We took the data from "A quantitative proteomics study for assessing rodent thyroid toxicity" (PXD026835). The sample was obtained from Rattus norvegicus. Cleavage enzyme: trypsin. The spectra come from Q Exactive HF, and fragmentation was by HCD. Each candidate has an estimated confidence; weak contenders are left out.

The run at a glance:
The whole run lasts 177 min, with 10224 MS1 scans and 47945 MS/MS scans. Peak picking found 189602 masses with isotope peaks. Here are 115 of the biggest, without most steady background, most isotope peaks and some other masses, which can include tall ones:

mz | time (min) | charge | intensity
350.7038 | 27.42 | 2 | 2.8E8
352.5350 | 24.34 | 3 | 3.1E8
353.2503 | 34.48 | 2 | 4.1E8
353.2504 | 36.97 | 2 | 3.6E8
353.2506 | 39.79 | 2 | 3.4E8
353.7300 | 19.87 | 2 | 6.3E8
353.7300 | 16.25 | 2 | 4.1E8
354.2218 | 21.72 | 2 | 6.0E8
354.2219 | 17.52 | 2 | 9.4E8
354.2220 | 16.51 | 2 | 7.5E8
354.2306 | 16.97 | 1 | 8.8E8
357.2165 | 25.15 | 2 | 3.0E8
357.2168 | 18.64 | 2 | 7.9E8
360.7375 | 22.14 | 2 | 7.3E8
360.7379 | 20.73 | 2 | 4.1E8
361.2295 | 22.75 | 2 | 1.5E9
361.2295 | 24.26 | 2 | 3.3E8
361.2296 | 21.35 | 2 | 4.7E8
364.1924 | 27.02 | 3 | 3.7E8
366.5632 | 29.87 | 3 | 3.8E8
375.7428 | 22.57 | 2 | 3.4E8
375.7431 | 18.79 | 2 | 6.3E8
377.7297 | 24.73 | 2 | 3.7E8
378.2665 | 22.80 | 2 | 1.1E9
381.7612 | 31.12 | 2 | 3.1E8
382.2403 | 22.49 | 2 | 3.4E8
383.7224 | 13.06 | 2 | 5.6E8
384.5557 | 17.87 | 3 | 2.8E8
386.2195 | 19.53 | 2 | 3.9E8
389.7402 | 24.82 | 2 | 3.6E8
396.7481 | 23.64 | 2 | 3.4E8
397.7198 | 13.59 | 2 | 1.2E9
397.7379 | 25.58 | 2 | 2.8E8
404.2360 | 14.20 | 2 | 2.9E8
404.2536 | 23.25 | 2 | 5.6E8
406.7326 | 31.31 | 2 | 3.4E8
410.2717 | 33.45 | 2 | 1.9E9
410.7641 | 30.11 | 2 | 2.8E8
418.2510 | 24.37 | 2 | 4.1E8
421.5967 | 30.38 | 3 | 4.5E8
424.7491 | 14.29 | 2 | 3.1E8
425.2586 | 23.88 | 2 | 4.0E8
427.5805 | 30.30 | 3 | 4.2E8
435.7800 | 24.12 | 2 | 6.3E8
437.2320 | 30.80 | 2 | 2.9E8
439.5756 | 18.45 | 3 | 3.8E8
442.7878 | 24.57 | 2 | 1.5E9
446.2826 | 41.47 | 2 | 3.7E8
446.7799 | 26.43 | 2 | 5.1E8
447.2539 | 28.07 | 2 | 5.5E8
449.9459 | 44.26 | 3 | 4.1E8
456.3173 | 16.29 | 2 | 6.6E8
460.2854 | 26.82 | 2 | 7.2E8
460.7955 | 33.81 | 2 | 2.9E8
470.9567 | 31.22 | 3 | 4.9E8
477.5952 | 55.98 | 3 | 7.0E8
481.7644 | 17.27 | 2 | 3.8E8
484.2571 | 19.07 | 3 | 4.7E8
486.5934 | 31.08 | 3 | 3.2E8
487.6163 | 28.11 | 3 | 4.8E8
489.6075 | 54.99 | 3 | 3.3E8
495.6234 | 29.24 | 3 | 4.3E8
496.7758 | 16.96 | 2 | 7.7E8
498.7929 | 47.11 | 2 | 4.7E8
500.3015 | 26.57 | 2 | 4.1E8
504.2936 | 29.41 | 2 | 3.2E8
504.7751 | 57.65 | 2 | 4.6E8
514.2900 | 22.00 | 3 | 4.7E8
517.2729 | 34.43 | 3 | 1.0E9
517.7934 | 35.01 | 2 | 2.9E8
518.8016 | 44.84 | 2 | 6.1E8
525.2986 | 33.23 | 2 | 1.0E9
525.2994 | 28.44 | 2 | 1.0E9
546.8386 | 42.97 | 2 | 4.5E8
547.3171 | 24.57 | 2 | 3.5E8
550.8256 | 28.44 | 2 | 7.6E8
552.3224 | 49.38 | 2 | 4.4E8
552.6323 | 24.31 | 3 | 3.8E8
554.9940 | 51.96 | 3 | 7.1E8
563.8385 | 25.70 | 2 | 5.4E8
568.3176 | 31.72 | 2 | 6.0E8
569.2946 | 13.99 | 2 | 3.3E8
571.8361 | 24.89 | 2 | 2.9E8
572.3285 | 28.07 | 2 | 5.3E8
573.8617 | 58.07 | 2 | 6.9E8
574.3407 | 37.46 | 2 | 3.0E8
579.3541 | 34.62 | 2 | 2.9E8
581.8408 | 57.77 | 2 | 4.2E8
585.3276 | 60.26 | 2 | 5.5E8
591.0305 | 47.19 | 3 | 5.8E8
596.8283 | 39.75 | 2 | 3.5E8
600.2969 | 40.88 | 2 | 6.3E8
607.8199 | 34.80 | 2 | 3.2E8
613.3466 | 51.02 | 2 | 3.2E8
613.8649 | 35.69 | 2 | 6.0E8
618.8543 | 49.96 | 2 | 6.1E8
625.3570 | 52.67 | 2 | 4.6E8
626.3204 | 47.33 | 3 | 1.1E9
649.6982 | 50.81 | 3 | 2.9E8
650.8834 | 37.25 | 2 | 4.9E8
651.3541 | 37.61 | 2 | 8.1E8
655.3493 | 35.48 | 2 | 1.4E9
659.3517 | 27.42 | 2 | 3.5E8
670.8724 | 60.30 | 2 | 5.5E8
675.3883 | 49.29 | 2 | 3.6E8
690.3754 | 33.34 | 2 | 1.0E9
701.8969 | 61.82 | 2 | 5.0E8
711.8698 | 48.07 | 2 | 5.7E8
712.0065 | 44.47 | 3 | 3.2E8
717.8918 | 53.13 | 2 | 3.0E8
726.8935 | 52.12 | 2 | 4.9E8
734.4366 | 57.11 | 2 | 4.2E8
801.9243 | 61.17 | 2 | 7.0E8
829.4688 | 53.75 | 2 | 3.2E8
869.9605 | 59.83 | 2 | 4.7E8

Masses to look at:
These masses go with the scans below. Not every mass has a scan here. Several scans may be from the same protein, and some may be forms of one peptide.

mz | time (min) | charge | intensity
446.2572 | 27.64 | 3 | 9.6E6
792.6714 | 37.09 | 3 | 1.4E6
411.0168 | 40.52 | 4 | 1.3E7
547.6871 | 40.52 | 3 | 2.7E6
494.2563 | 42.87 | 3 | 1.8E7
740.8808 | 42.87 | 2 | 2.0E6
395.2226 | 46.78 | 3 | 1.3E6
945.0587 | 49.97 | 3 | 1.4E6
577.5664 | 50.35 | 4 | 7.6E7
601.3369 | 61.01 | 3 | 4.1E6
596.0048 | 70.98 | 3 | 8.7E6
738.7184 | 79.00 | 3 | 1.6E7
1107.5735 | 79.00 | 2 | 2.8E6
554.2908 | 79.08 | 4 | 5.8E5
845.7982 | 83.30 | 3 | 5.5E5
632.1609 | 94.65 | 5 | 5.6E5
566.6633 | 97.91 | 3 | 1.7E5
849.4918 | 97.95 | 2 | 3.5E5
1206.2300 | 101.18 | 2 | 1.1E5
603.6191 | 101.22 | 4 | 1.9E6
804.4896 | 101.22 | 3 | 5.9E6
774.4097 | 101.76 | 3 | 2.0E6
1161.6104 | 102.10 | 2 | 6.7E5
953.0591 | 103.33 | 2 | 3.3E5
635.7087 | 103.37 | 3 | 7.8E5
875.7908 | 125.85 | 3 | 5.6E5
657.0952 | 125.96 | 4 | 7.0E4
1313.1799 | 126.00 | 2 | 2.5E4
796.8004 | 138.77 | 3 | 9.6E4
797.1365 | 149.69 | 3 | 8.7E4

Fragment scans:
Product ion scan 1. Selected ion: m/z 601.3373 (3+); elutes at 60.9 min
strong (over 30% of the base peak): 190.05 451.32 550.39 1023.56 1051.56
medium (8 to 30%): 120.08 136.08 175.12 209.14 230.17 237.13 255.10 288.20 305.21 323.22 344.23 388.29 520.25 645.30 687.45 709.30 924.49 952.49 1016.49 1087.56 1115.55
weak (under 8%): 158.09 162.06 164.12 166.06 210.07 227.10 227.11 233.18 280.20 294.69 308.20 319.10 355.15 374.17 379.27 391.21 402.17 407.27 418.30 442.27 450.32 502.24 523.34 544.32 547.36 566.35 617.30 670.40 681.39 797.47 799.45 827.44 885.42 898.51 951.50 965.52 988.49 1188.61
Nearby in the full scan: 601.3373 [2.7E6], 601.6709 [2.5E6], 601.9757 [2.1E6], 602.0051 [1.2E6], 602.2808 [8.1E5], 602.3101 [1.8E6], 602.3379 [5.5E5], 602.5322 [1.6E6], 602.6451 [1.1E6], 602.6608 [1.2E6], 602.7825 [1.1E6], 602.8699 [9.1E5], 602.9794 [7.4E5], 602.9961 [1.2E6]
Putative peptide: (ac)-M(ox)EFSRPPLVHVK(tmtpro) [almost certain, 99%]
Matched peaks: 120.08 -> Imm-F, 162.06 -> a1, 190.05 -> b1, 255.10 -> b2-CH4SO, 305.21 -> cleaved tag, 308.20 -> int PPL, 319.10 -> b2, 344.23 -> y3++, 355.15 -> b5++, 391.21 -> int FSR, 402.17 -> b3-CH4SO, 407.27 -> int PPLV, 451.32 -> y1, 520.25 -> int EFSR, 544.32 -> int PPLVH, 547.36 -> y7++, 550.39 -> y2, 645.30 -> b5-CH4SO, 687.45 -> y3, 709.30 -> b5, 952.49 -> b8-CH4SO, 988.49 -> a8, 1016.49 -> b8, 1051.56 -> b9-CH4SO, 1087.56 -> a9, 1115.55 -> b9, 1188.61 -> b10-CH4SO

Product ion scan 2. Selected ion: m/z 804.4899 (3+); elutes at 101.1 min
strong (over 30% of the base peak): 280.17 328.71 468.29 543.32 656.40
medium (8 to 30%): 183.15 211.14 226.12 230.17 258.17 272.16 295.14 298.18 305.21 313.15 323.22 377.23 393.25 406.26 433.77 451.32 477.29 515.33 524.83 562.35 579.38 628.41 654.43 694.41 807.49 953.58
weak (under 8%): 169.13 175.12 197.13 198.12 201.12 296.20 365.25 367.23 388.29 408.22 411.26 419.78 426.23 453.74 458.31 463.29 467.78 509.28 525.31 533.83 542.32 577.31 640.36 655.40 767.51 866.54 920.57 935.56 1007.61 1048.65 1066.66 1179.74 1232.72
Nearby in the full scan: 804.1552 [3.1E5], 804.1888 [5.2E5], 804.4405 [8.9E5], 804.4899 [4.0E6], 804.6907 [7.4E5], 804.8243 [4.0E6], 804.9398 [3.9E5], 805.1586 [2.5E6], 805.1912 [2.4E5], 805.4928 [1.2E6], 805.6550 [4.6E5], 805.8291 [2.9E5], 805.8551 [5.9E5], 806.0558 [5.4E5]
Putative peptide: (tmtpro)-THLPLSLLPQSLLDQK(tmtpro) [almost certain, 99%]
Matched peaks: 183.15 -> int LP-CO, 198.12 -> int PQ-CO, 201.12 -> int LS, 211.14 -> int LP, 226.12 -> int PQ, 272.16 -> b2++, 280.17 -> int PLS-H2O, 295.14 -> int PQS-H2O, 298.18 -> int PLS, 305.21 -> cleaved tag, 313.15 -> int PQS, 328.71 -> b3++, 377.23 -> b4++, 406.26 -> b1, 411.26 -> int LPLS, 426.23 -> int LPQS, 433.77 -> b5++, 451.32 -> y1, 468.29 -> b6-H2O++, 477.29 -> b6++, 515.33 -> a2, 524.83 -> b7-H2O++, 525.31 -> b2-H2O, 533.83 -> b7++, 543.32 -> b2, 562.35 -> y2-NH3, 579.38 -> y2, 628.41 -> a3, 656.40 -> b3, 694.41 -> y3, 807.49 -> y4, 866.54 -> b5, 920.57 -> y5, 935.56 -> b6-H2O, 953.58 -> b6, 1007.61 -> y6, 1048.65 -> b7-H2O, 1066.66 -> b7, 1179.74 -> b8, 1232.72 -> y8

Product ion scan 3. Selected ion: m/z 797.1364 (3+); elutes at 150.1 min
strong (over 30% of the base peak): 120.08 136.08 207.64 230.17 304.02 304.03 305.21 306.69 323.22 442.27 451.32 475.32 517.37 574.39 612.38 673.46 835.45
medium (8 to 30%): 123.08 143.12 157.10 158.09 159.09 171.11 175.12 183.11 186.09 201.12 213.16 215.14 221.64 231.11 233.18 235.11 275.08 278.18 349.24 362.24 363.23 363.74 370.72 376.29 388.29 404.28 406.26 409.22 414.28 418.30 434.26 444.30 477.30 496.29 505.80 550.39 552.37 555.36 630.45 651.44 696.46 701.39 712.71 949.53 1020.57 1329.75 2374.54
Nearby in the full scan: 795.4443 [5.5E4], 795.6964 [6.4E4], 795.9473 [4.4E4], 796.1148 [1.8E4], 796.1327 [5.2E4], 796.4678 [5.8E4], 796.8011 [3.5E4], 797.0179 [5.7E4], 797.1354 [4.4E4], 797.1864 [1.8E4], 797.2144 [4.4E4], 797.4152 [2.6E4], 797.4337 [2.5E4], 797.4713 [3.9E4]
Putative peptide: (tmtpro)-VAVVITSDITVDSSFVK(tmtpro) with an M+1 precursor [highly likely, 85%] or none of these [less likely, 15%]
Matched peaks: 120.08 -> Imm-F, 305.21 -> cleaved tag, 376.29 -> a1, 404.28 -> b1, 451.32 -> y1, 475.32 -> b2, 550.39 -> y2, 574.39 -> b3, 673.46 -> b4

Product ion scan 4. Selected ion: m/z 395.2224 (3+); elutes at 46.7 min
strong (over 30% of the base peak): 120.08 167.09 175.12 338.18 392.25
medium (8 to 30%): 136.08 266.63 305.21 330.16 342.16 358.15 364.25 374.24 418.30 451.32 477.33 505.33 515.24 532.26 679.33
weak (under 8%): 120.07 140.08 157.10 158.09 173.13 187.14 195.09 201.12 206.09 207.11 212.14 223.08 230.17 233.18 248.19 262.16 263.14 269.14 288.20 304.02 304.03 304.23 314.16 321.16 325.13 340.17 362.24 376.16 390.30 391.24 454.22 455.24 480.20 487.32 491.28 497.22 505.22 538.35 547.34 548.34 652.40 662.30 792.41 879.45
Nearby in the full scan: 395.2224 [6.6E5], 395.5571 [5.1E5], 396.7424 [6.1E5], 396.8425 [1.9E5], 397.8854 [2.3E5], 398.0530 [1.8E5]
Putative peptide: (tmtpro)-SIMEMLR [about even, 40%] or none of these [about even, 60%]
Matched peaks: 158.09 -> y1-NH3, 175.12 -> y1, 288.20 -> y2, 305.21 -> cleaved tag, 340.17 -> y5++, 364.25 -> a1, 392.25 -> b1, 477.33 -> a2, 487.32 -> b2-H2O, 505.22 -> int IMEM, 505.33 -> b2, 662.30 -> y5-NH3, 679.33 -> y5, 792.41 -> y6

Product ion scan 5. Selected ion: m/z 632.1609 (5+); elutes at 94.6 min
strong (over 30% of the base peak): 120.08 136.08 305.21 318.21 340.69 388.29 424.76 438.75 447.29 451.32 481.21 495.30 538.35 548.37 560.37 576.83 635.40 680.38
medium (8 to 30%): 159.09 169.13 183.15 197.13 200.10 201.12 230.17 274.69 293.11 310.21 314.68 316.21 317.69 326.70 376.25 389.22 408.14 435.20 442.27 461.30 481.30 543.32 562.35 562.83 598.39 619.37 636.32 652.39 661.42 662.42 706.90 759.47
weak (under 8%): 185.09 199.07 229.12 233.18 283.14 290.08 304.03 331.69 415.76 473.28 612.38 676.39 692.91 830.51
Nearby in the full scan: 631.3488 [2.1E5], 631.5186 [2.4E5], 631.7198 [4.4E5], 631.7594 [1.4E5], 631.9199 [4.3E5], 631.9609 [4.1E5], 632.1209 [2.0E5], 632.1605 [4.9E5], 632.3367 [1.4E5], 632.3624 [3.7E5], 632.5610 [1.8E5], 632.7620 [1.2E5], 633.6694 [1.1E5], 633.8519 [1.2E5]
Putative peptide: (tmtpro)-HTHPVLYLFYEDIK(tmtpro)ENPK(tmtpro) with an M+1 precursor [almost certain, 99%]
Matched peaks: 120.08 -> Imm-F, 136.08 -> Imm-Y, 169.13 -> int PV-CO, 197.13 -> int PV, 201.12 -> int DI-CO, 229.12 -> int DI, 274.69 -> y2++, 293.11 -> int YE, 305.21 -> cleaved tag, 310.21 -> int PVL, 331.69 -> b3-H2O++, 340.69 -> b3++, 389.22 -> b4++, 408.14 -> int YED, 438.75 -> b5++, 442.27 -> b1, 451.32 -> y1, 473.28 -> int PVLY, 495.30 -> b6++, 543.32 -> b2, 548.37 -> y2, 562.35 -> int K(tmtpro)E, 576.83 -> b7++, 612.38 -> y5++, 652.39 -> a3, 661.42 -> int DIK(tmtpro), 662.42 -> y3, 676.39 -> int K(tmtpro)EN, 680.38 -> b3, 706.90 -> b9++

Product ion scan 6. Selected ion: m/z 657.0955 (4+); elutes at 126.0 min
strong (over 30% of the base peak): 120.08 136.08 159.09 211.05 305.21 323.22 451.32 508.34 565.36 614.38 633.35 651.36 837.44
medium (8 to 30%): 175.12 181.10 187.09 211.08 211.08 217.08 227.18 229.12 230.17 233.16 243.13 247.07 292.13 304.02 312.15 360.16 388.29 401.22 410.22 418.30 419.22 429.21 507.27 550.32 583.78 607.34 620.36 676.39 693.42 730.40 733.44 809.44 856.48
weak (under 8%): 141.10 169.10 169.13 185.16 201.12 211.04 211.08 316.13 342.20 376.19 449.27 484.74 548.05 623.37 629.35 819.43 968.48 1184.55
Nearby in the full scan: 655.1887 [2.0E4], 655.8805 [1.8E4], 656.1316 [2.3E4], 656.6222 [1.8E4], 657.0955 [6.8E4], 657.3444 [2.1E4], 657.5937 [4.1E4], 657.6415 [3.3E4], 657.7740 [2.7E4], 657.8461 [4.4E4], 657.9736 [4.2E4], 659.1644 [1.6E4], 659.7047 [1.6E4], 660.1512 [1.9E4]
Putative peptide: (tmtpro)-SGTTWMSEILDMIYQGGK(tmtpro) [almost certain, 99%]
Matched peaks: 136.08 -> Imm-Y, 159.09 -> Imm-W, 201.12 -> int LD-CO, 217.08 -> int SE, 227.18 -> int IL, 229.12 -> int LD, 243.13 -> int EI, 247.07 -> int DM, 292.13 -> int YQ, 305.21 -> cleaved tag, 342.20 -> int ILD, 360.16 -> int LDM, 449.27 -> b2, 451.32 -> y1, 508.34 -> y2, 550.32 -> b3, 565.36 -> y3, 623.37 -> a4, 633.35 -> b4-H2O, 651.36 -> b4, 676.39 -> y4-NH3, 693.42 -> y4, 809.44 -> a5, 819.43 -> b5-H2O, 837.44 -> b5, 856.48 -> y5, 968.48 -> b6, 1184.55 -> b8

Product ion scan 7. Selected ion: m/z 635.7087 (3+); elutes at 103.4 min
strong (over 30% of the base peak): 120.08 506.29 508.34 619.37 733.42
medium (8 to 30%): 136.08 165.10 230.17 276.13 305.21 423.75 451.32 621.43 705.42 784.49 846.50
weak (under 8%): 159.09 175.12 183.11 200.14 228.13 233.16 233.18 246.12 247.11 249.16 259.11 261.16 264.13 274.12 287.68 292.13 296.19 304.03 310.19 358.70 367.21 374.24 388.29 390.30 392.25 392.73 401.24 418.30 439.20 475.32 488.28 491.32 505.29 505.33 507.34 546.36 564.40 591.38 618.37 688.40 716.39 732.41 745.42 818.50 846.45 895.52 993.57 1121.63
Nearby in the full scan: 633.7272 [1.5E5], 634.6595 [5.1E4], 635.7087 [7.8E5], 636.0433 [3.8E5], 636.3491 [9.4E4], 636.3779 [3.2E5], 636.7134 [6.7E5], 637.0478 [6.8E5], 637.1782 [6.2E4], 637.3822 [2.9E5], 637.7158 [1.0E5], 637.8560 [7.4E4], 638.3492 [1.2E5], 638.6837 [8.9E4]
Putative peptide: (tmtpro)-SNLNIFQYIGK(tmtpro) [almost certain, 99%]
Matched peaks: 120.08 -> Imm-F, 136.08 -> Imm-Y, 200.14 -> int NL-CO, 228.13 -> int NL, 233.16 -> int IF-CO, 261.16 -> int IF, 264.13 -> int QY-CO, 276.13 -> int FQ, 292.13 -> int QY, 305.21 -> cleaved tag, 392.25 -> b1, 439.20 -> int FQY, 451.32 -> y1, 488.28 -> b2-H2O, 491.32 -> y2-NH3, 506.29 -> b2, 508.34 -> y2, 591.38 -> a3, 619.37 -> b3, 621.43 -> y3, 705.42 -> a4, 716.39 -> b4-NH3, 733.42 -> b4, 784.49 -> y4, 818.50 -> a5, 846.50 -> b5, 895.52 -> y5-NH3, 993.57 -> b6, 1121.63 -> b7

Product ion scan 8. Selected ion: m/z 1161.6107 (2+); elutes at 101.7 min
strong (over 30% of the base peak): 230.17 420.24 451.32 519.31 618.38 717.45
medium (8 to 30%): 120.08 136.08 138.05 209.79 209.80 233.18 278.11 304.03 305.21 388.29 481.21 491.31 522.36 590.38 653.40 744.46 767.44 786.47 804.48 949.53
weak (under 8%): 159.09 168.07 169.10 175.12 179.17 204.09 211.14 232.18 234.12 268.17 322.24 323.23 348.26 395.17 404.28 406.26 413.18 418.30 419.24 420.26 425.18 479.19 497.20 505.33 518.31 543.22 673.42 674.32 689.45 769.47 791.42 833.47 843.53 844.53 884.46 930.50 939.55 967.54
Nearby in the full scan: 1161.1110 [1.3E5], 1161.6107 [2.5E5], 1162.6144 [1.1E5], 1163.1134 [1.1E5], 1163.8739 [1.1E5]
Putative peptide: (tmtpro)-DVVVSYYNFYNMAK(tmtpro) with an M+1 precursor [almost certain, 99%]
Matched peaks: 120.08 -> Imm-F, 136.08 -> Imm-Y, 278.11 -> int YN, 305.21 -> cleaved tag, 420.24 -> b1, 425.18 -> int YNF, 451.32 -> y1, 491.31 -> a2, 505.33 -> y2-NH3, 519.31 -> b2, 522.36 -> y2, 590.38 -> a3, 618.38 -> b3, 653.40 -> y3, 689.45 -> a4, 717.45 -> b4, 767.44 -> y4, 786.47 -> b5-H2O, 804.48 -> b5, 930.50 -> y5, 939.55 -> a6, 949.53 -> b6-H2O, 967.54 -> b6

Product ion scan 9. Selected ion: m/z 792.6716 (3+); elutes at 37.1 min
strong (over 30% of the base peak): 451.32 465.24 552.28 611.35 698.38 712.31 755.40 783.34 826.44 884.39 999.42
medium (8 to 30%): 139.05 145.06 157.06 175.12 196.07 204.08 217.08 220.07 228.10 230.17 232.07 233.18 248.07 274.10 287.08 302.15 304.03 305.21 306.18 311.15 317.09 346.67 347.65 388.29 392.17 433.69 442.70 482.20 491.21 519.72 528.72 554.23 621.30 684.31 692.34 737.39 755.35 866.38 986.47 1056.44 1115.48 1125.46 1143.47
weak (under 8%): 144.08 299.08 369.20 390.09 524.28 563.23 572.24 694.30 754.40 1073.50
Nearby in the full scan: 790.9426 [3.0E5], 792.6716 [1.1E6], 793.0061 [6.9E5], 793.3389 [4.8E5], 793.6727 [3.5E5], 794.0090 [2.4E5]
Putative peptide: (tmtpro)-C(cam)SC(cam)ATDGSC(cam)SC(cam)AGSC(cam)K(tmtpro) [almost certain, 99%]
Matched peaks: 145.06 -> int GS, 204.08 -> int C(cam)A-CO, 217.08 -> int TD, 220.07 -> int SC(cam)-CO, 232.07 -> int C(cam)A, 248.07 -> int SC(cam), 274.10 -> int TDG, 305.21 -> cleaved tag, 306.18 -> y2++, 369.20 -> y4-H2O++, 451.32 -> y1, 465.24 -> b1, 524.28 -> a2, 552.28 -> b2, 611.35 -> y2, 684.31 -> a3, 694.30 -> b3-H2O, 698.38 -> y3, 712.31 -> b3, 737.39 -> y4-H2O, 755.35 -> a4, 755.40 -> y4, 783.34 -> b4, 826.44 -> y5, 866.38 -> b5-H2O, 884.39 -> b5, 986.47 -> y6, 999.42 -> b6, 1056.44 -> b7, 1073.50 -> y7, 1115.48 -> a8, 1125.46 -> b8-H2O, 1143.47 -> b8

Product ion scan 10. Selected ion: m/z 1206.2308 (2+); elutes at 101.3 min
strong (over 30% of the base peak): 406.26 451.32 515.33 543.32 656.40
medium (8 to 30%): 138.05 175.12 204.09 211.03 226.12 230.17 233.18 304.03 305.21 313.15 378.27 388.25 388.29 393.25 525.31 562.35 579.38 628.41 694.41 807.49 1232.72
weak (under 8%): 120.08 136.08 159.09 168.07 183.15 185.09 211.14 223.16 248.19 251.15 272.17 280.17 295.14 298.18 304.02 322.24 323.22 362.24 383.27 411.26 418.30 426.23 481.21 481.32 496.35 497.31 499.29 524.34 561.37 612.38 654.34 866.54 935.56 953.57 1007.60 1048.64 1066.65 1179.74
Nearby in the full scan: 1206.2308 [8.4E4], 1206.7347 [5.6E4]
Same neutral mass as scan 2, in a different charge state and at about the same time. Recurring here: that scan's b7, b8, y1, y2, y3, y4, y6 and y8.
Putative peptide: (tmtpro)-THLPLSLLPQSLLDQK(tmtpro) [almost certain, 99%]
Matched peaks: 183.15 -> int LP-CO, 211.14 -> int LP, 223.16 -> int HL-CO, 226.12 -> int PQ, 251.15 -> int HL, 280.17 -> int PLS-H2O, 295.14 -> int PQS-H2O, 298.18 -> int PLS, 305.21 -> cleaved tag, 313.15 -> int PQS, 378.27 -> a1, 406.26 -> b1, 411.26 -> int LPLS, 426.23 -> int LPQS, 451.32 -> y1, 515.33 -> a2, 524.34 -> int PLSLL, 525.31 -> b2-H2O, 543.32 -> b2, 561.37 -> y2-H2O, 562.35 -> y2-NH3, 579.38 -> y2, 628.41 -> a3, 654.34 -> int PQSLLD, 656.40 -> b3, 694.41 -> y3, 807.49 -> y4, 866.54 -> b5, 935.56 -> b6-H2O, 953.57 -> b6, 1007.60 -> y6, 1048.64 -> b7-H2O, 1066.65 -> b7, 1179.74 -> b8, 1232.72 -> y8

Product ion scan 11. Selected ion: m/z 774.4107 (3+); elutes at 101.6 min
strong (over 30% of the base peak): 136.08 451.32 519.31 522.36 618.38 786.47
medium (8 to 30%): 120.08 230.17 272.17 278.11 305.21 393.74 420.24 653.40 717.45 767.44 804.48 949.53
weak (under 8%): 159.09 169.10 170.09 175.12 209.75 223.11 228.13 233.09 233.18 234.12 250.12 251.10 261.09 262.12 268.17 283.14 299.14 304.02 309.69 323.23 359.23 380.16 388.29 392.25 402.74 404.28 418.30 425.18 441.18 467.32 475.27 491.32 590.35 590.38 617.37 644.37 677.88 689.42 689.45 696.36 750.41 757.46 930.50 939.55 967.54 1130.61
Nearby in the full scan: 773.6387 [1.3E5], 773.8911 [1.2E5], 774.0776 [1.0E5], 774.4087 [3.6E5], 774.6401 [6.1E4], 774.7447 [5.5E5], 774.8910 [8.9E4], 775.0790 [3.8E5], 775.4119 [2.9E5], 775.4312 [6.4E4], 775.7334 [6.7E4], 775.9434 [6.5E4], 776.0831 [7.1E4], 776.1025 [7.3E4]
Putative peptide: (tmtpro)-DVVVSYYNFYNMAK(tmtpro) [almost certain, 99%]
Matched peaks: 120.08 -> Imm-F, 136.08 -> Imm-Y, 223.11 -> int SY-CO, 233.09 -> int SY-H2O, 234.12 -> int NF-CO, 250.12 -> int YN-CO, 251.10 -> int SY, 262.12 -> int NF, 278.11 -> int YN, 305.21 -> cleaved tag, 392.25 -> a1, 420.24 -> b1, 425.18 -> int YNF, 441.18 -> int YYN, 451.32 -> y1, 491.32 -> a2, 519.31 -> b2, 522.36 -> y2, 590.38 -> a3, 618.38 -> b3, 653.40 -> y3, 689.45 -> a4, 717.45 -> b4, 750.41 -> y4-NH3, 767.44 -> y4, 786.47 -> b5-H2O, 804.48 -> b5, 930.50 -> y5, 939.55 -> a6, 949.53 -> b6-H2O, 967.54 -> b6, 1130.61 -> b7

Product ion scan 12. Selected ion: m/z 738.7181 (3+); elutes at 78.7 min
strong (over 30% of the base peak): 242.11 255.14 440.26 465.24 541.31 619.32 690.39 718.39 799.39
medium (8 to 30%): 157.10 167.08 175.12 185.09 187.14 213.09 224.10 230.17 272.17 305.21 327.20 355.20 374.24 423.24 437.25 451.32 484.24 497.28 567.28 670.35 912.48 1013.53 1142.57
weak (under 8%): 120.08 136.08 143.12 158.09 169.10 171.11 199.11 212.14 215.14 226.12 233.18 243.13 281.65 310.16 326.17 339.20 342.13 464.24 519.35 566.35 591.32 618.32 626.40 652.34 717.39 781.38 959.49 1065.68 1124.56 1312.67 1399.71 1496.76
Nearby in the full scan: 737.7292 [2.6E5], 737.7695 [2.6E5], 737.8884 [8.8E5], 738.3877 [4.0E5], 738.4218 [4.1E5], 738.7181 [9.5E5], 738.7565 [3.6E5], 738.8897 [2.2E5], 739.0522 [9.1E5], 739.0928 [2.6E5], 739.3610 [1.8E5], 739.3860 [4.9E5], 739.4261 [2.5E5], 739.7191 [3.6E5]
Putative peptide: (tmtpro)-C(cam)PGVPSGLETLEETPAPR [almost certain, 99%]
Matched peaks: 143.12 -> int GL-CO, 157.10 -> int GV, 158.09 -> y1-NH3, 167.08 -> int PS-H2O, 169.10 -> int PA, 171.11 -> int GL, 175.12 -> y1, 185.09 -> int PS, 187.14 -> int TL-CO, 199.11 -> int TP, 215.14 -> int TL, 224.10 -> int PSG-H2O, 242.11 -> int PSG, 243.13 -> int LE, 255.14 -> y2-NH3, 272.17 -> y2, 305.21 -> cleaved tag, 355.20 -> int PSGL, 423.24 -> y4-NH3, 437.25 -> a1, 440.26 -> y4, 465.24 -> b1, 484.24 -> int PSGLE, 541.31 -> y5, 591.32 -> a3, 619.32 -> b3, 652.34 -> y6-H2O, 670.35 -> y6, 690.39 -> a4, 718.39 -> b4, 781.38 -> y7-H2O, 799.39 -> y7, 912.48 -> y8, 959.49 -> b7, 1013.53 -> y9, 1124.56 -> y10-H2O, 1142.57 -> y10, 1312.67 -> y12, 1399.71 -> y13, 1496.76 -> y14

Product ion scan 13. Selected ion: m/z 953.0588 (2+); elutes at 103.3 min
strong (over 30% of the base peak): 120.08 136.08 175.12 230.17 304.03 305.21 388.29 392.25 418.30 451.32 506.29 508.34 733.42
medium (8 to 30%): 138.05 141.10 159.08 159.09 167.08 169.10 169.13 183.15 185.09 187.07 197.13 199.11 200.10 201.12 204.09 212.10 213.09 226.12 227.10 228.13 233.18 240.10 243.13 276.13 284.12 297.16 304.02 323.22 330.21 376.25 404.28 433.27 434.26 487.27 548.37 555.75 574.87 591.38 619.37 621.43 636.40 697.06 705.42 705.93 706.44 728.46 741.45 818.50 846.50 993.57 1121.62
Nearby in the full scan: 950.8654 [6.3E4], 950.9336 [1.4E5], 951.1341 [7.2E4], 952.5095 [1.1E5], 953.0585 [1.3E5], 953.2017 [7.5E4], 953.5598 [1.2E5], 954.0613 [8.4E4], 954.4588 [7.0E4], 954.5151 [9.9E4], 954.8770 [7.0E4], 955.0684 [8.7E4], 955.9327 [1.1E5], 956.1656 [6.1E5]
Same neutral mass as scan 7, at another charge and at about the same time. Recurring here: that scan's b3, b4, b5, b6, b7, y1, y2 and y3.
Putative peptide: (tmtpro)-SNLNIFQYIGK(tmtpro) [almost certain, 99%]
Matched peaks: 120.08 -> Imm-F, 136.08 -> Imm-Y, 305.21 -> cleaved tag, 392.25 -> b1, 451.32 -> y1, 506.29 -> b2, 508.34 -> y2, 591.38 -> a3, 619.37 -> b3, 621.43 -> y3, 705.42 -> a4, 733.42 -> b4, 818.50 -> a5, 846.50 -> b5, 993.57 -> b6, 1121.62 -> b7

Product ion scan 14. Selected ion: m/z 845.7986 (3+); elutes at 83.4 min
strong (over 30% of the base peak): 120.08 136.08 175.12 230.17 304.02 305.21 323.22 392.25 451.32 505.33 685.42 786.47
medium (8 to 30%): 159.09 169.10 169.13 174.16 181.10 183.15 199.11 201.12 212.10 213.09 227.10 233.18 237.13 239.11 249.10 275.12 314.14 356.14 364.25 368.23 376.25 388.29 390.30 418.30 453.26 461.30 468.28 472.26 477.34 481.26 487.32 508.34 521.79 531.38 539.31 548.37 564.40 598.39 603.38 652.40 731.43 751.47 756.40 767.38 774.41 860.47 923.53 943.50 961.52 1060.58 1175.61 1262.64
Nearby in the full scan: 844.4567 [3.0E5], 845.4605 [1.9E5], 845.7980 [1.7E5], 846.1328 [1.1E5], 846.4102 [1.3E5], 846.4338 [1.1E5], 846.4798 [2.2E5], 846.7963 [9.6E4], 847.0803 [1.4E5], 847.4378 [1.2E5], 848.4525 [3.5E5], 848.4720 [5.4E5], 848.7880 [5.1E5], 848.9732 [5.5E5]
Putative peptide: (tmtpro)-SLPEETVDSIVHHTSFK(tmtpro) with an M+1 precursor [almost certain, 99%]
Matched peaks: 120.08 -> Imm-F, 305.21 -> cleaved tag, 356.14 -> int PEE, 364.25 -> a1, 392.25 -> b1, 451.32 -> y1, 453.26 -> y5-H2O++, 477.34 -> a2, 487.32 -> b2-H2O, 505.33 -> b2, 521.79 -> y6-H2O++, 598.39 -> y2, 685.42 -> y3, 731.43 -> b4, 786.47 -> y4, 860.47 -> b5, 923.53 -> y5, 943.50 -> b6-H2O, 961.52 -> b6, 1060.58 -> b7, 1175.61 -> b8, 1262.64 -> b9

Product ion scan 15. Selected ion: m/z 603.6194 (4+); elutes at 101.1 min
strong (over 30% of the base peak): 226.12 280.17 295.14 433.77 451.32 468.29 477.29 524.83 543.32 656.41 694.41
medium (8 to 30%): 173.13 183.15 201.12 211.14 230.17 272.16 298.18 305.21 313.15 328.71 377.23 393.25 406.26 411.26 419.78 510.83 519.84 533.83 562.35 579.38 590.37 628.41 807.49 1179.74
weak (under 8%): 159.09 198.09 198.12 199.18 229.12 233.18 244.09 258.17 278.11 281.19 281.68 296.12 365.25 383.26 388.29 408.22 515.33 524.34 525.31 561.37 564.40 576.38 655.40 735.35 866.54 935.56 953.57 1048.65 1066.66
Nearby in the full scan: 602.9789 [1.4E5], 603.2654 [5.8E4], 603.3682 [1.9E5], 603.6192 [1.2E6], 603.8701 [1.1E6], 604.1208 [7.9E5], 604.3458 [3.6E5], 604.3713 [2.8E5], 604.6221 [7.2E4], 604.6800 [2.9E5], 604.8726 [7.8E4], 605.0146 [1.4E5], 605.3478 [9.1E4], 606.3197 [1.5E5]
Same neutral mass as scan 2, at another charge and at about the same time. Recurring here: scan 2's b6++, b7, b7++, b8, y1, y2, y3 and y4.
Putative peptide: (tmtpro)-THLPLSLLPQSLLDQK(tmtpro) [almost certain, 99%]
Matched peaks: 173.13 -> int LS-CO, 183.15 -> int LP-CO, 198.12 -> int PQ-CO, 201.12 -> int LS, 211.14 -> int LP, 226.12 -> int PQ, 229.12 -> int LD, 244.09 -> int DQ, 272.16 -> b2++, 280.17 -> int PLS-H2O, 281.68 -> y2-NH3++, 295.14 -> int PQS-H2O, 298.18 -> int PLS, 305.21 -> cleaved tag, 313.15 -> int PQS, 328.71 -> b3++, 377.23 -> b4++, 406.26 -> b1, 411.26 -> int LPLS, 433.77 -> b5++, 451.32 -> y1, 468.29 -> b6-H2O++, 477.29 -> b6++, 515.33 -> a2, 524.34 -> int PLSLL, 524.83 -> b7-H2O++, 525.31 -> b2-H2O, 533.83 -> b7++, 543.32 -> b2, 561.37 -> y2-H2O, 562.35 -> y2-NH3, 579.38 -> y2, 590.37 -> b8++, 628.41 -> a3, 656.41 -> b3, 694.41 -> y3, 807.49 -> y4, 866.54 -> b5, 935.56 -> b6-H2O, 953.57 -> b6, 1048.65 -> b7-H2O, 1066.66 -> b7, 1179.74 -> b8

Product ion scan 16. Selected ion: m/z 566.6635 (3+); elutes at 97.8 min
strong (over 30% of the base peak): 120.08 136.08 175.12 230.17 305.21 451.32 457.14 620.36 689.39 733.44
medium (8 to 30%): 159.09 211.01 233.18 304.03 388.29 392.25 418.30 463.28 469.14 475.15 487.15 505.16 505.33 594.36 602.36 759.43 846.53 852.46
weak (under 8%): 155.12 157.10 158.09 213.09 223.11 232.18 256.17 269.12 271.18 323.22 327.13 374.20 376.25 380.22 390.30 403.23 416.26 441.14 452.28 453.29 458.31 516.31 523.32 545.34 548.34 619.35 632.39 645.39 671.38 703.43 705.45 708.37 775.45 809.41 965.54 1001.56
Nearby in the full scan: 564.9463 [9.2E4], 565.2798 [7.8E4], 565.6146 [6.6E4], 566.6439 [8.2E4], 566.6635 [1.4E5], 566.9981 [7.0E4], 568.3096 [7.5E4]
Putative peptide: (tmtpro)-SLDILYSGSGILR [almost certain, 99%]
Matched peaks: 136.08 -> Imm-Y, 158.09 -> y1-NH3, 175.12 -> y1, 271.18 -> y2-NH3, 305.21 -> cleaved tag, 392.25 -> b1, 458.31 -> y4, 505.33 -> b2, 545.34 -> y5, 602.36 -> y6, 620.36 -> b3, 671.38 -> y7-H2O, 689.39 -> y7, 705.45 -> a4, 733.44 -> b4, 846.53 -> b5, 852.46 -> y8, 965.54 -> y9

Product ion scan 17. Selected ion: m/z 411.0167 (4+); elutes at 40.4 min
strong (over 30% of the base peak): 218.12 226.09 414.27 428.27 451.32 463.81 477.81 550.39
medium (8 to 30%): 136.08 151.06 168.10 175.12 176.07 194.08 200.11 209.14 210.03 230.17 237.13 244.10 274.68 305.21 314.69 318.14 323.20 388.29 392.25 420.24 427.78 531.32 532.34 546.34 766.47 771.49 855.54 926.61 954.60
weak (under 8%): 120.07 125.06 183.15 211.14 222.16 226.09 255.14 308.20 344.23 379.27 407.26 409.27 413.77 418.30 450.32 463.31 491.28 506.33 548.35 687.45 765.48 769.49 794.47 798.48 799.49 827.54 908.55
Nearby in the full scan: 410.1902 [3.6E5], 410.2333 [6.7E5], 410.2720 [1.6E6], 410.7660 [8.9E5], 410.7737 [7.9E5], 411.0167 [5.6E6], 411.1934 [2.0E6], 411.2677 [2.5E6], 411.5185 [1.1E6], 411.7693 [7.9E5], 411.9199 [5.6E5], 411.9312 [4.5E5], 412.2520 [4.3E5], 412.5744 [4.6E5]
Against scan 1, the neutral mass is about 160.95 Da lighter. The peaks in common include scan 1's y1, y2, y3 and y3++. Moved by the same mass, divided by the ion's charge: that scan's b5 to 548.35 (b2 here), b5++ to 274.68 (b2++ here), b8 to 855.54 (b5 here), b9 to 954.60 (b6 here).
Putative peptide: (tmtpro)-SRPPLVHVK(tmtpro) [almost certain, 99%]
Matched peaks: 274.68 -> b2++, 305.21 -> cleaved tag, 308.20 -> int PPL, 314.69 -> b3-NH3++, 323.20 -> b3++, 344.23 -> y3++, 392.25 -> b1, 407.26 -> int PPLV, 428.27 -> b5++, 451.32 -> y1, 477.81 -> b6++, 531.32 -> b2-NH3, 546.34 -> b7++, 548.35 -> b2, 550.39 -> y2, 687.45 -> y3, 769.49 -> y4-NH3, 827.54 -> a5, 855.54 -> b5, 926.61 -> a6, 954.60 -> b6

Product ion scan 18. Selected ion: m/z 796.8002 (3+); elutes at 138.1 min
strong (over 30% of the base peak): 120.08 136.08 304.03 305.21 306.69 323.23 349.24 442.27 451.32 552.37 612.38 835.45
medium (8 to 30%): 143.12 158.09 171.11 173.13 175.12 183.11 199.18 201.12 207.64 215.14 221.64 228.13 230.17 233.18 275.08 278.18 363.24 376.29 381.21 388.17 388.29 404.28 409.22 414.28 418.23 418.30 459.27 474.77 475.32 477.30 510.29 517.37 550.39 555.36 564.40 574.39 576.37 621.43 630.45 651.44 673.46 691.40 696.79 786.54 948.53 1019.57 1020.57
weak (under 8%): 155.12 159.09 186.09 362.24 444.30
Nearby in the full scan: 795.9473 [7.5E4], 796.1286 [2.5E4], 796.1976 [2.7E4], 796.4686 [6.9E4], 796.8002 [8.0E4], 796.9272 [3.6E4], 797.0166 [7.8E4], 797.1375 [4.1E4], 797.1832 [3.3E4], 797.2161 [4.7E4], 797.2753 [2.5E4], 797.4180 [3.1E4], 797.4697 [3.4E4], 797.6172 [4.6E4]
Putative peptide: (tmtpro)-VAVVITSDITVDSSFVK(tmtpro) [almost certain, 99%]
Matched peaks: 120.08 -> Imm-F, 305.21 -> cleaved tag, 376.29 -> a1, 404.28 -> b1, 451.32 -> y1, 475.32 -> b2, 550.39 -> y2, 574.39 -> b3, 673.46 -> b4, 786.54 -> b5, 948.53 -> y15-H2O++

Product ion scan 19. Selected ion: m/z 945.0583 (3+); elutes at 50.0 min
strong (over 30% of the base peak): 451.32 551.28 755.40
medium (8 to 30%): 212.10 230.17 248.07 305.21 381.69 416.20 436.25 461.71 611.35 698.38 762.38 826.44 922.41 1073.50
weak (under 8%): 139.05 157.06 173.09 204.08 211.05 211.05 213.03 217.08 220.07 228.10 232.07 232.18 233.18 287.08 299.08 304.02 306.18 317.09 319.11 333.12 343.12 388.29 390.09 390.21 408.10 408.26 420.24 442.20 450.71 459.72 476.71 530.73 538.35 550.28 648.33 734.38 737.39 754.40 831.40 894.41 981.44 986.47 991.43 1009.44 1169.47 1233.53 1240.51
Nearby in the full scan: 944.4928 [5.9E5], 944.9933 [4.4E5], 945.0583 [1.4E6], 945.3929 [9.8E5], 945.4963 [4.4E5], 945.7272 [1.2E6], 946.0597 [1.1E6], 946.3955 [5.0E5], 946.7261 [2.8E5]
Relative to scan 9, this peptide measures about 457.16 Da heavier. Recurring here: scan 9's y1, y2, y2++, y3, y4, y5, y6 and y7. Moved by the same mass: that scan's b1 to 922.41 (b5 here), b2 to 1009.44 (b6 here), b3 to 1169.47 (b7 here), b4 to 1240.51 (b8 here).
Putative peptide: (tmtpro)-MDPNC(cam)SC(cam)ATDGSC(cam)SC(cam)AGSC(cam)K(tmtpro) [almost certain, 99%]
Matched peaks: 173.09 -> int AT, 204.08 -> int C(cam)A-CO, 212.10 -> int PN, 217.08 -> int TD, 220.07 -> int C(cam)S-CO, 232.07 -> int C(cam)A, 248.07 -> int C(cam)S, 305.21 -> cleaved tag, 306.18 -> y2++, 319.11 -> int SC(cam)A, 333.12 -> int C(cam)AT, 390.09 -> int C(cam)SC(cam)-H2O, 408.10 -> int C(cam)SC(cam), 408.26 -> a1, 436.25 -> b1, 451.32 -> y1, 551.28 -> b2, 611.35 -> y2, 648.33 -> b3, 698.38 -> y3, 734.38 -> a4, 737.39 -> y4-H2O, 755.40 -> y4, 762.38 -> b4, 826.44 -> y5, 894.41 -> a5, 922.41 -> b5, 981.44 -> a6, 986.47 -> y6, 991.43 -> b6-H2O, 1009.44 -> b6, 1073.50 -> y7, 1169.47 -> b7, 1233.53 -> y8, 1240.51 -> b8

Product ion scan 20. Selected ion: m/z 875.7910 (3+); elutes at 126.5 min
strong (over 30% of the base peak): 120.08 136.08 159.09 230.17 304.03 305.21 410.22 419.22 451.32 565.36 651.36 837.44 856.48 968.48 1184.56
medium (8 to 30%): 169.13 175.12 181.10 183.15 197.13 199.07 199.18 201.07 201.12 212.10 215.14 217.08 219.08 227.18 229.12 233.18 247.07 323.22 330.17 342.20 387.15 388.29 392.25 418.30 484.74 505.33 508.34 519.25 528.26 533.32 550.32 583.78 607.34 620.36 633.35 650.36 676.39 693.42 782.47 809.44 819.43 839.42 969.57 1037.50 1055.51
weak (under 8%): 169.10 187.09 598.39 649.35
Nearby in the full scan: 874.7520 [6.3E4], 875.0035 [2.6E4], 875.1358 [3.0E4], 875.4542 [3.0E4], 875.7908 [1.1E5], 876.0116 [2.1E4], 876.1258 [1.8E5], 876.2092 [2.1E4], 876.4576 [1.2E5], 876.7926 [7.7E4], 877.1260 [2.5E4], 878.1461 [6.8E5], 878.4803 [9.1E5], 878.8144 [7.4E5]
Same neutral mass as scan 6, at another charge and at about the same time. Recurring here: scan 6's b5, b6, b8, y1, y2, y3, y4 and y5.
Putative peptide: (tmtpro)-SGTTWMSEILDMIYQGGK(tmtpro) [almost certain, 99%]
Matched peaks: 136.08 -> Imm-Y, 159.09 -> Imm-W, 199.07 -> int SE-H2O, 199.18 -> int IL-CO, 201.07 -> int MS-H2O, 201.12 -> int LD-CO, 217.08 -> int SE, 219.08 -> int MS, 227.18 -> int IL, 229.12 -> int LD, 247.07 -> int DM, 305.21 -> cleaved tag, 330.17 -> int SEI, 342.20 -> int ILD, 392.25 -> b1, 451.32 -> y1, 508.34 -> y2, 550.32 -> b3, 565.36 -> y3, 633.35 -> b4-H2O, 651.36 -> b4, 676.39 -> y4-NH3, 693.42 -> y4, 809.44 -> a5, 819.43 -> b5-H2O, 837.44 -> b5, 856.48 -> y5, 968.48 -> b6, 969.57 -> y6, 1037.50 -> b7-H2O, 1055.51 -> b7, 1184.56 -> b8

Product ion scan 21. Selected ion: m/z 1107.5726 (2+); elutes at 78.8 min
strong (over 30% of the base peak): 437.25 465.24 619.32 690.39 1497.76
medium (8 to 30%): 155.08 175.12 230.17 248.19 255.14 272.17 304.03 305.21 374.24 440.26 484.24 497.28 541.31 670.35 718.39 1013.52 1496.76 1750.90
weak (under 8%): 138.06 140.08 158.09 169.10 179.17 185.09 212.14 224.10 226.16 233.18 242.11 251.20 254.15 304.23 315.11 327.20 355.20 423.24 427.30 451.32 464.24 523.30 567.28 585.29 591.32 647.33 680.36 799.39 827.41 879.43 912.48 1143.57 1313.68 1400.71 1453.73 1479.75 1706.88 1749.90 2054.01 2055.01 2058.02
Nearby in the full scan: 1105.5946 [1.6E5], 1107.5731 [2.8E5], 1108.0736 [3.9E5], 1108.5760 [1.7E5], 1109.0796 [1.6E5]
Same neutral mass as scan 12, at another charge and at about the same time. Shared peaks include scan 12's y2, y4, y5, y6, y7, y8, y9 and y14.
Putative peptide: (tmtpro)-C(cam)PGVPSGLETLEETPAPR [almost certain, 99%]
Matched peaks: 155.08 -> int PG, 158.09 -> y1-NH3, 169.10 -> int PA, 175.12 -> y1, 185.09 -> int PS, 224.10 -> int PSG-H2O, 242.11 -> int PSG, 254.15 -> int PGV, 255.14 -> y2-NH3, 272.17 -> y2, 305.21 -> cleaved tag, 355.20 -> int PSGL, 423.24 -> y4-NH3, 437.25 -> a1, 440.26 -> y4, 465.24 -> b1, 484.24 -> int PSGLE, 523.30 -> y5-H2O, 541.31 -> y5, 585.29 -> int PSGLET, 591.32 -> a3, 619.32 -> b3, 670.35 -> y6, 690.39 -> a4, 718.39 -> b4, 799.39 -> y7, 912.48 -> y8, 1013.52 -> y9, 1496.76 -> y14, 1497.76 -> y14 13C, 1749.90 -> y17

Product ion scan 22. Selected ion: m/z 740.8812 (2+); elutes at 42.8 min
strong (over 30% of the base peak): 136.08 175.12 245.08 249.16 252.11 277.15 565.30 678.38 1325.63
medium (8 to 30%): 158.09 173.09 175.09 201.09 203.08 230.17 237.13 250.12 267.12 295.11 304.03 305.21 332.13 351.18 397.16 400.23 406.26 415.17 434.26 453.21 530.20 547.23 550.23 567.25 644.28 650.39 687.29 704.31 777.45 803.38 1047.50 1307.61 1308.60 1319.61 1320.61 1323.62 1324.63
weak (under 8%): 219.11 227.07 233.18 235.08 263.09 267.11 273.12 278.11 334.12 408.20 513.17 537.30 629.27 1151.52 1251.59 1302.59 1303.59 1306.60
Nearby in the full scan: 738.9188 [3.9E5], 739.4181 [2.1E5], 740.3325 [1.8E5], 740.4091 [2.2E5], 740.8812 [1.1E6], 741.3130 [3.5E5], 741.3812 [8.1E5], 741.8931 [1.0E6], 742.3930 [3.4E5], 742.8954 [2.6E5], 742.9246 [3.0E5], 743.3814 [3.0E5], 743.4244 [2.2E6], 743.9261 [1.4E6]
Putative peptide: (tmtpro)-EMIVHNYDR [almost certain, 99%]
Matched peaks: 136.08 -> Imm-Y, 158.09 -> y1-NH3, 175.12 -> y1, 273.12 -> y2-NH3, 305.21 -> cleaved tag, 351.18 -> int VHN, 406.26 -> a1, 415.17 -> int HNY, 434.26 -> b1, 453.21 -> y3, 530.20 -> int HNYD, 537.30 -> a2, 550.23 -> y4-NH3, 565.30 -> b2, 567.25 -> y4, 650.39 -> a3, 678.38 -> b3, 687.29 -> y5-NH3, 704.31 -> y5, 777.45 -> b4, 803.38 -> y6, 1047.50 -> y8

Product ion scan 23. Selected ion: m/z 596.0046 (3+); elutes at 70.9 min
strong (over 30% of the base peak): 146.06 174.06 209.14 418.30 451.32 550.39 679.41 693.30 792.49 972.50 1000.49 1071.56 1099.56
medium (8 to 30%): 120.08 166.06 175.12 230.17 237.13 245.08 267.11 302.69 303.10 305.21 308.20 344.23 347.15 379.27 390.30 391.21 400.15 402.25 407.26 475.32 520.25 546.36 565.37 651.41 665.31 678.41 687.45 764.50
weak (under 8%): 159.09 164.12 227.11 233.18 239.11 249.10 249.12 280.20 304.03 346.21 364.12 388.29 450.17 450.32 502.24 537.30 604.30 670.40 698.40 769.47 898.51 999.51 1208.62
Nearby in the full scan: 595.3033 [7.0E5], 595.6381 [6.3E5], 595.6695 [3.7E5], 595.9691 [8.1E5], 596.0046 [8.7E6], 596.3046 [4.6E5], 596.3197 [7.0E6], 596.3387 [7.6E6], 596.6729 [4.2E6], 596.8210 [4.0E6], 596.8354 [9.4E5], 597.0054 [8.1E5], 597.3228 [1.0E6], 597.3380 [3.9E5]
Against scan 1, the neutral mass is about 16.00 Da lighter. Recurring here: scan 1's y1, y2, y3 and y3++. Moved by the same mass, divided by the ion's charge: scan 1's b1 to 174.06, b2 to 303.10, b5 to 693.30, b5++ to 347.15, b8 to 1000.49.
Putative peptide: (ac)-MEFSRPPLVHVK(tmtpro) [almost certain, 99%]
Matched peaks: 120.08 -> Imm-F, 146.06 -> a1, 174.06 -> b1, 303.10 -> b2, 305.21 -> cleaved tag, 308.20 -> int PPL, 344.23 -> y3++, 347.15 -> b5++, 391.21 -> int FSR, 407.26 -> int PPLV, 450.17 -> b3, 451.32 -> y1, 520.25 -> int EFSR, 550.39 -> y2, 665.31 -> a5, 687.45 -> y3, 693.30 -> b5, 972.50 -> a8, 1000.49 -> b8, 1071.56 -> a9, 1099.56 -> b9

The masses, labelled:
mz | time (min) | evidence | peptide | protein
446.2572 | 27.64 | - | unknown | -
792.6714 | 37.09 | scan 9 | (tmtpro)-C(cam)SC(cam)ATDGSC(cam)SC(cam)AGSC(cam)K(tmtpro) | Mt2
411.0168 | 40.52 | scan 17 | (tmtpro)-SRPPLVHVK(tmtpro) | Sult1a1
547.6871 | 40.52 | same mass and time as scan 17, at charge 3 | (tmtpro)-SRPPLVHVK(tmtpro) | Sult1a1
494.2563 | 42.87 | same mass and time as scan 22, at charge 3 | (tmtpro)-EMIVHNYDR | Mttp
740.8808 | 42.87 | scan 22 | (tmtpro)-EMIVHNYDR | Mttp
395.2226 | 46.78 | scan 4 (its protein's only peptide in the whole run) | (tmtpro)-SIMEMLR (only a guess) | Kcnv1, if the peptide is right (rests on one peptide)
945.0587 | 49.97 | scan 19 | (tmtpro)-MDPNC(cam)SC(cam)ATDGSC(cam)SC(cam)AGSC(cam)K(tmtpro) | Mt2
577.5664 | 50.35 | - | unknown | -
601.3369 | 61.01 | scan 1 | (ac)-M(ox)EFSRPPLVHVK(tmtpro) | Sult1a1
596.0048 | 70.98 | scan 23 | (ac)-MEFSRPPLVHVK(tmtpro) | Sult1a1
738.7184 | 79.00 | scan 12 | (tmtpro)-C(cam)PGVPSGLETLEETPAPR | Sult1a1
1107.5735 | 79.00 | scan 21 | (tmtpro)-C(cam)PGVPSGLETLEETPAPR | Sult1a1
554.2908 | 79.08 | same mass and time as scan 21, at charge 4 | (tmtpro)-C(cam)PGVPSGLETLEETPAPR | Sult1a1
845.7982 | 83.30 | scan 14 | (tmtpro)-SLPEETVDSIVHHTSFK(tmtpro) with an M+1 precursor | Sult1a1
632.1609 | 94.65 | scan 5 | (tmtpro)-HTHPVLYLFYEDIK(tmtpro)ENPK(tmtpro) with an M+1 precursor | Sult1a1
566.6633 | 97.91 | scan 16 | (tmtpro)-SLDILYSGSGILR | Mttp
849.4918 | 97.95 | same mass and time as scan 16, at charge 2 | (tmtpro)-SLDILYSGSGILR | Mttp
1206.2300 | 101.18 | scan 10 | (tmtpro)-THLPLSLLPQSLLDQK(tmtpro) | Sult1a1
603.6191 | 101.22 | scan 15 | (tmtpro)-THLPLSLLPQSLLDQK(tmtpro) | Sult1a1
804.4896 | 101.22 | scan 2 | (tmtpro)-THLPLSLLPQSLLDQK(tmtpro) | Sult1a1
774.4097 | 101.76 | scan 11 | (tmtpro)-DVVVSYYNFYNMAK(tmtpro) | Sult1a1
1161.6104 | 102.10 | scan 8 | (tmtpro)-DVVVSYYNFYNMAK(tmtpro) with an M+1 precursor | Sult1a1
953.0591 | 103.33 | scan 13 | (tmtpro)-SNLNIFQYIGK(tmtpro) | Mttp
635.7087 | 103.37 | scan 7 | (tmtpro)-SNLNIFQYIGK(tmtpro) | Mttp
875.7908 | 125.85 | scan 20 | (tmtpro)-SGTTWMSEILDMIYQGGK(tmtpro) | Sult1a1
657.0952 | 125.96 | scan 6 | (tmtpro)-SGTTWMSEILDMIYQGGK(tmtpro) | Sult1a1
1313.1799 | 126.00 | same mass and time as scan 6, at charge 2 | (tmtpro)-SGTTWMSEILDMIYQGGK(tmtpro) | Sult1a1
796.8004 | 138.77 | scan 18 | (tmtpro)-VAVVITSDITVDSSFVK(tmtpro) | Mttp
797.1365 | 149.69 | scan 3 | (tmtpro)-VAVVITSDITVDSSFVK(tmtpro) with an M+1 precursor | Mttp

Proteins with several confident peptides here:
- Scans 1, 2, 5, 6, 8, 10, 11, 12, 14, 15, 17, 20, 21 and 23: 8 peptides of Sulfotransferase 1A1 (Sult1a1, P17988). These scans cover residues 1-12, 45-62, 82-99, 103-118, 130-143, 180-197 and 210-226 of its 291 residues.
- Scans 3, 7, 13, 16, 18 and 22: 4 peptides of Microsomal triglyceride transfer protein large subunit (Mttp, D4A1W8). These scans cover residues 599-607, 632-644, 646-656 and 782-798 of its 896 residues.
- Scans 9 and 19: 2 peptides of Metallothionein-2 (Mt2, P04355). These scans cover residues 1-20 of its 61 residues.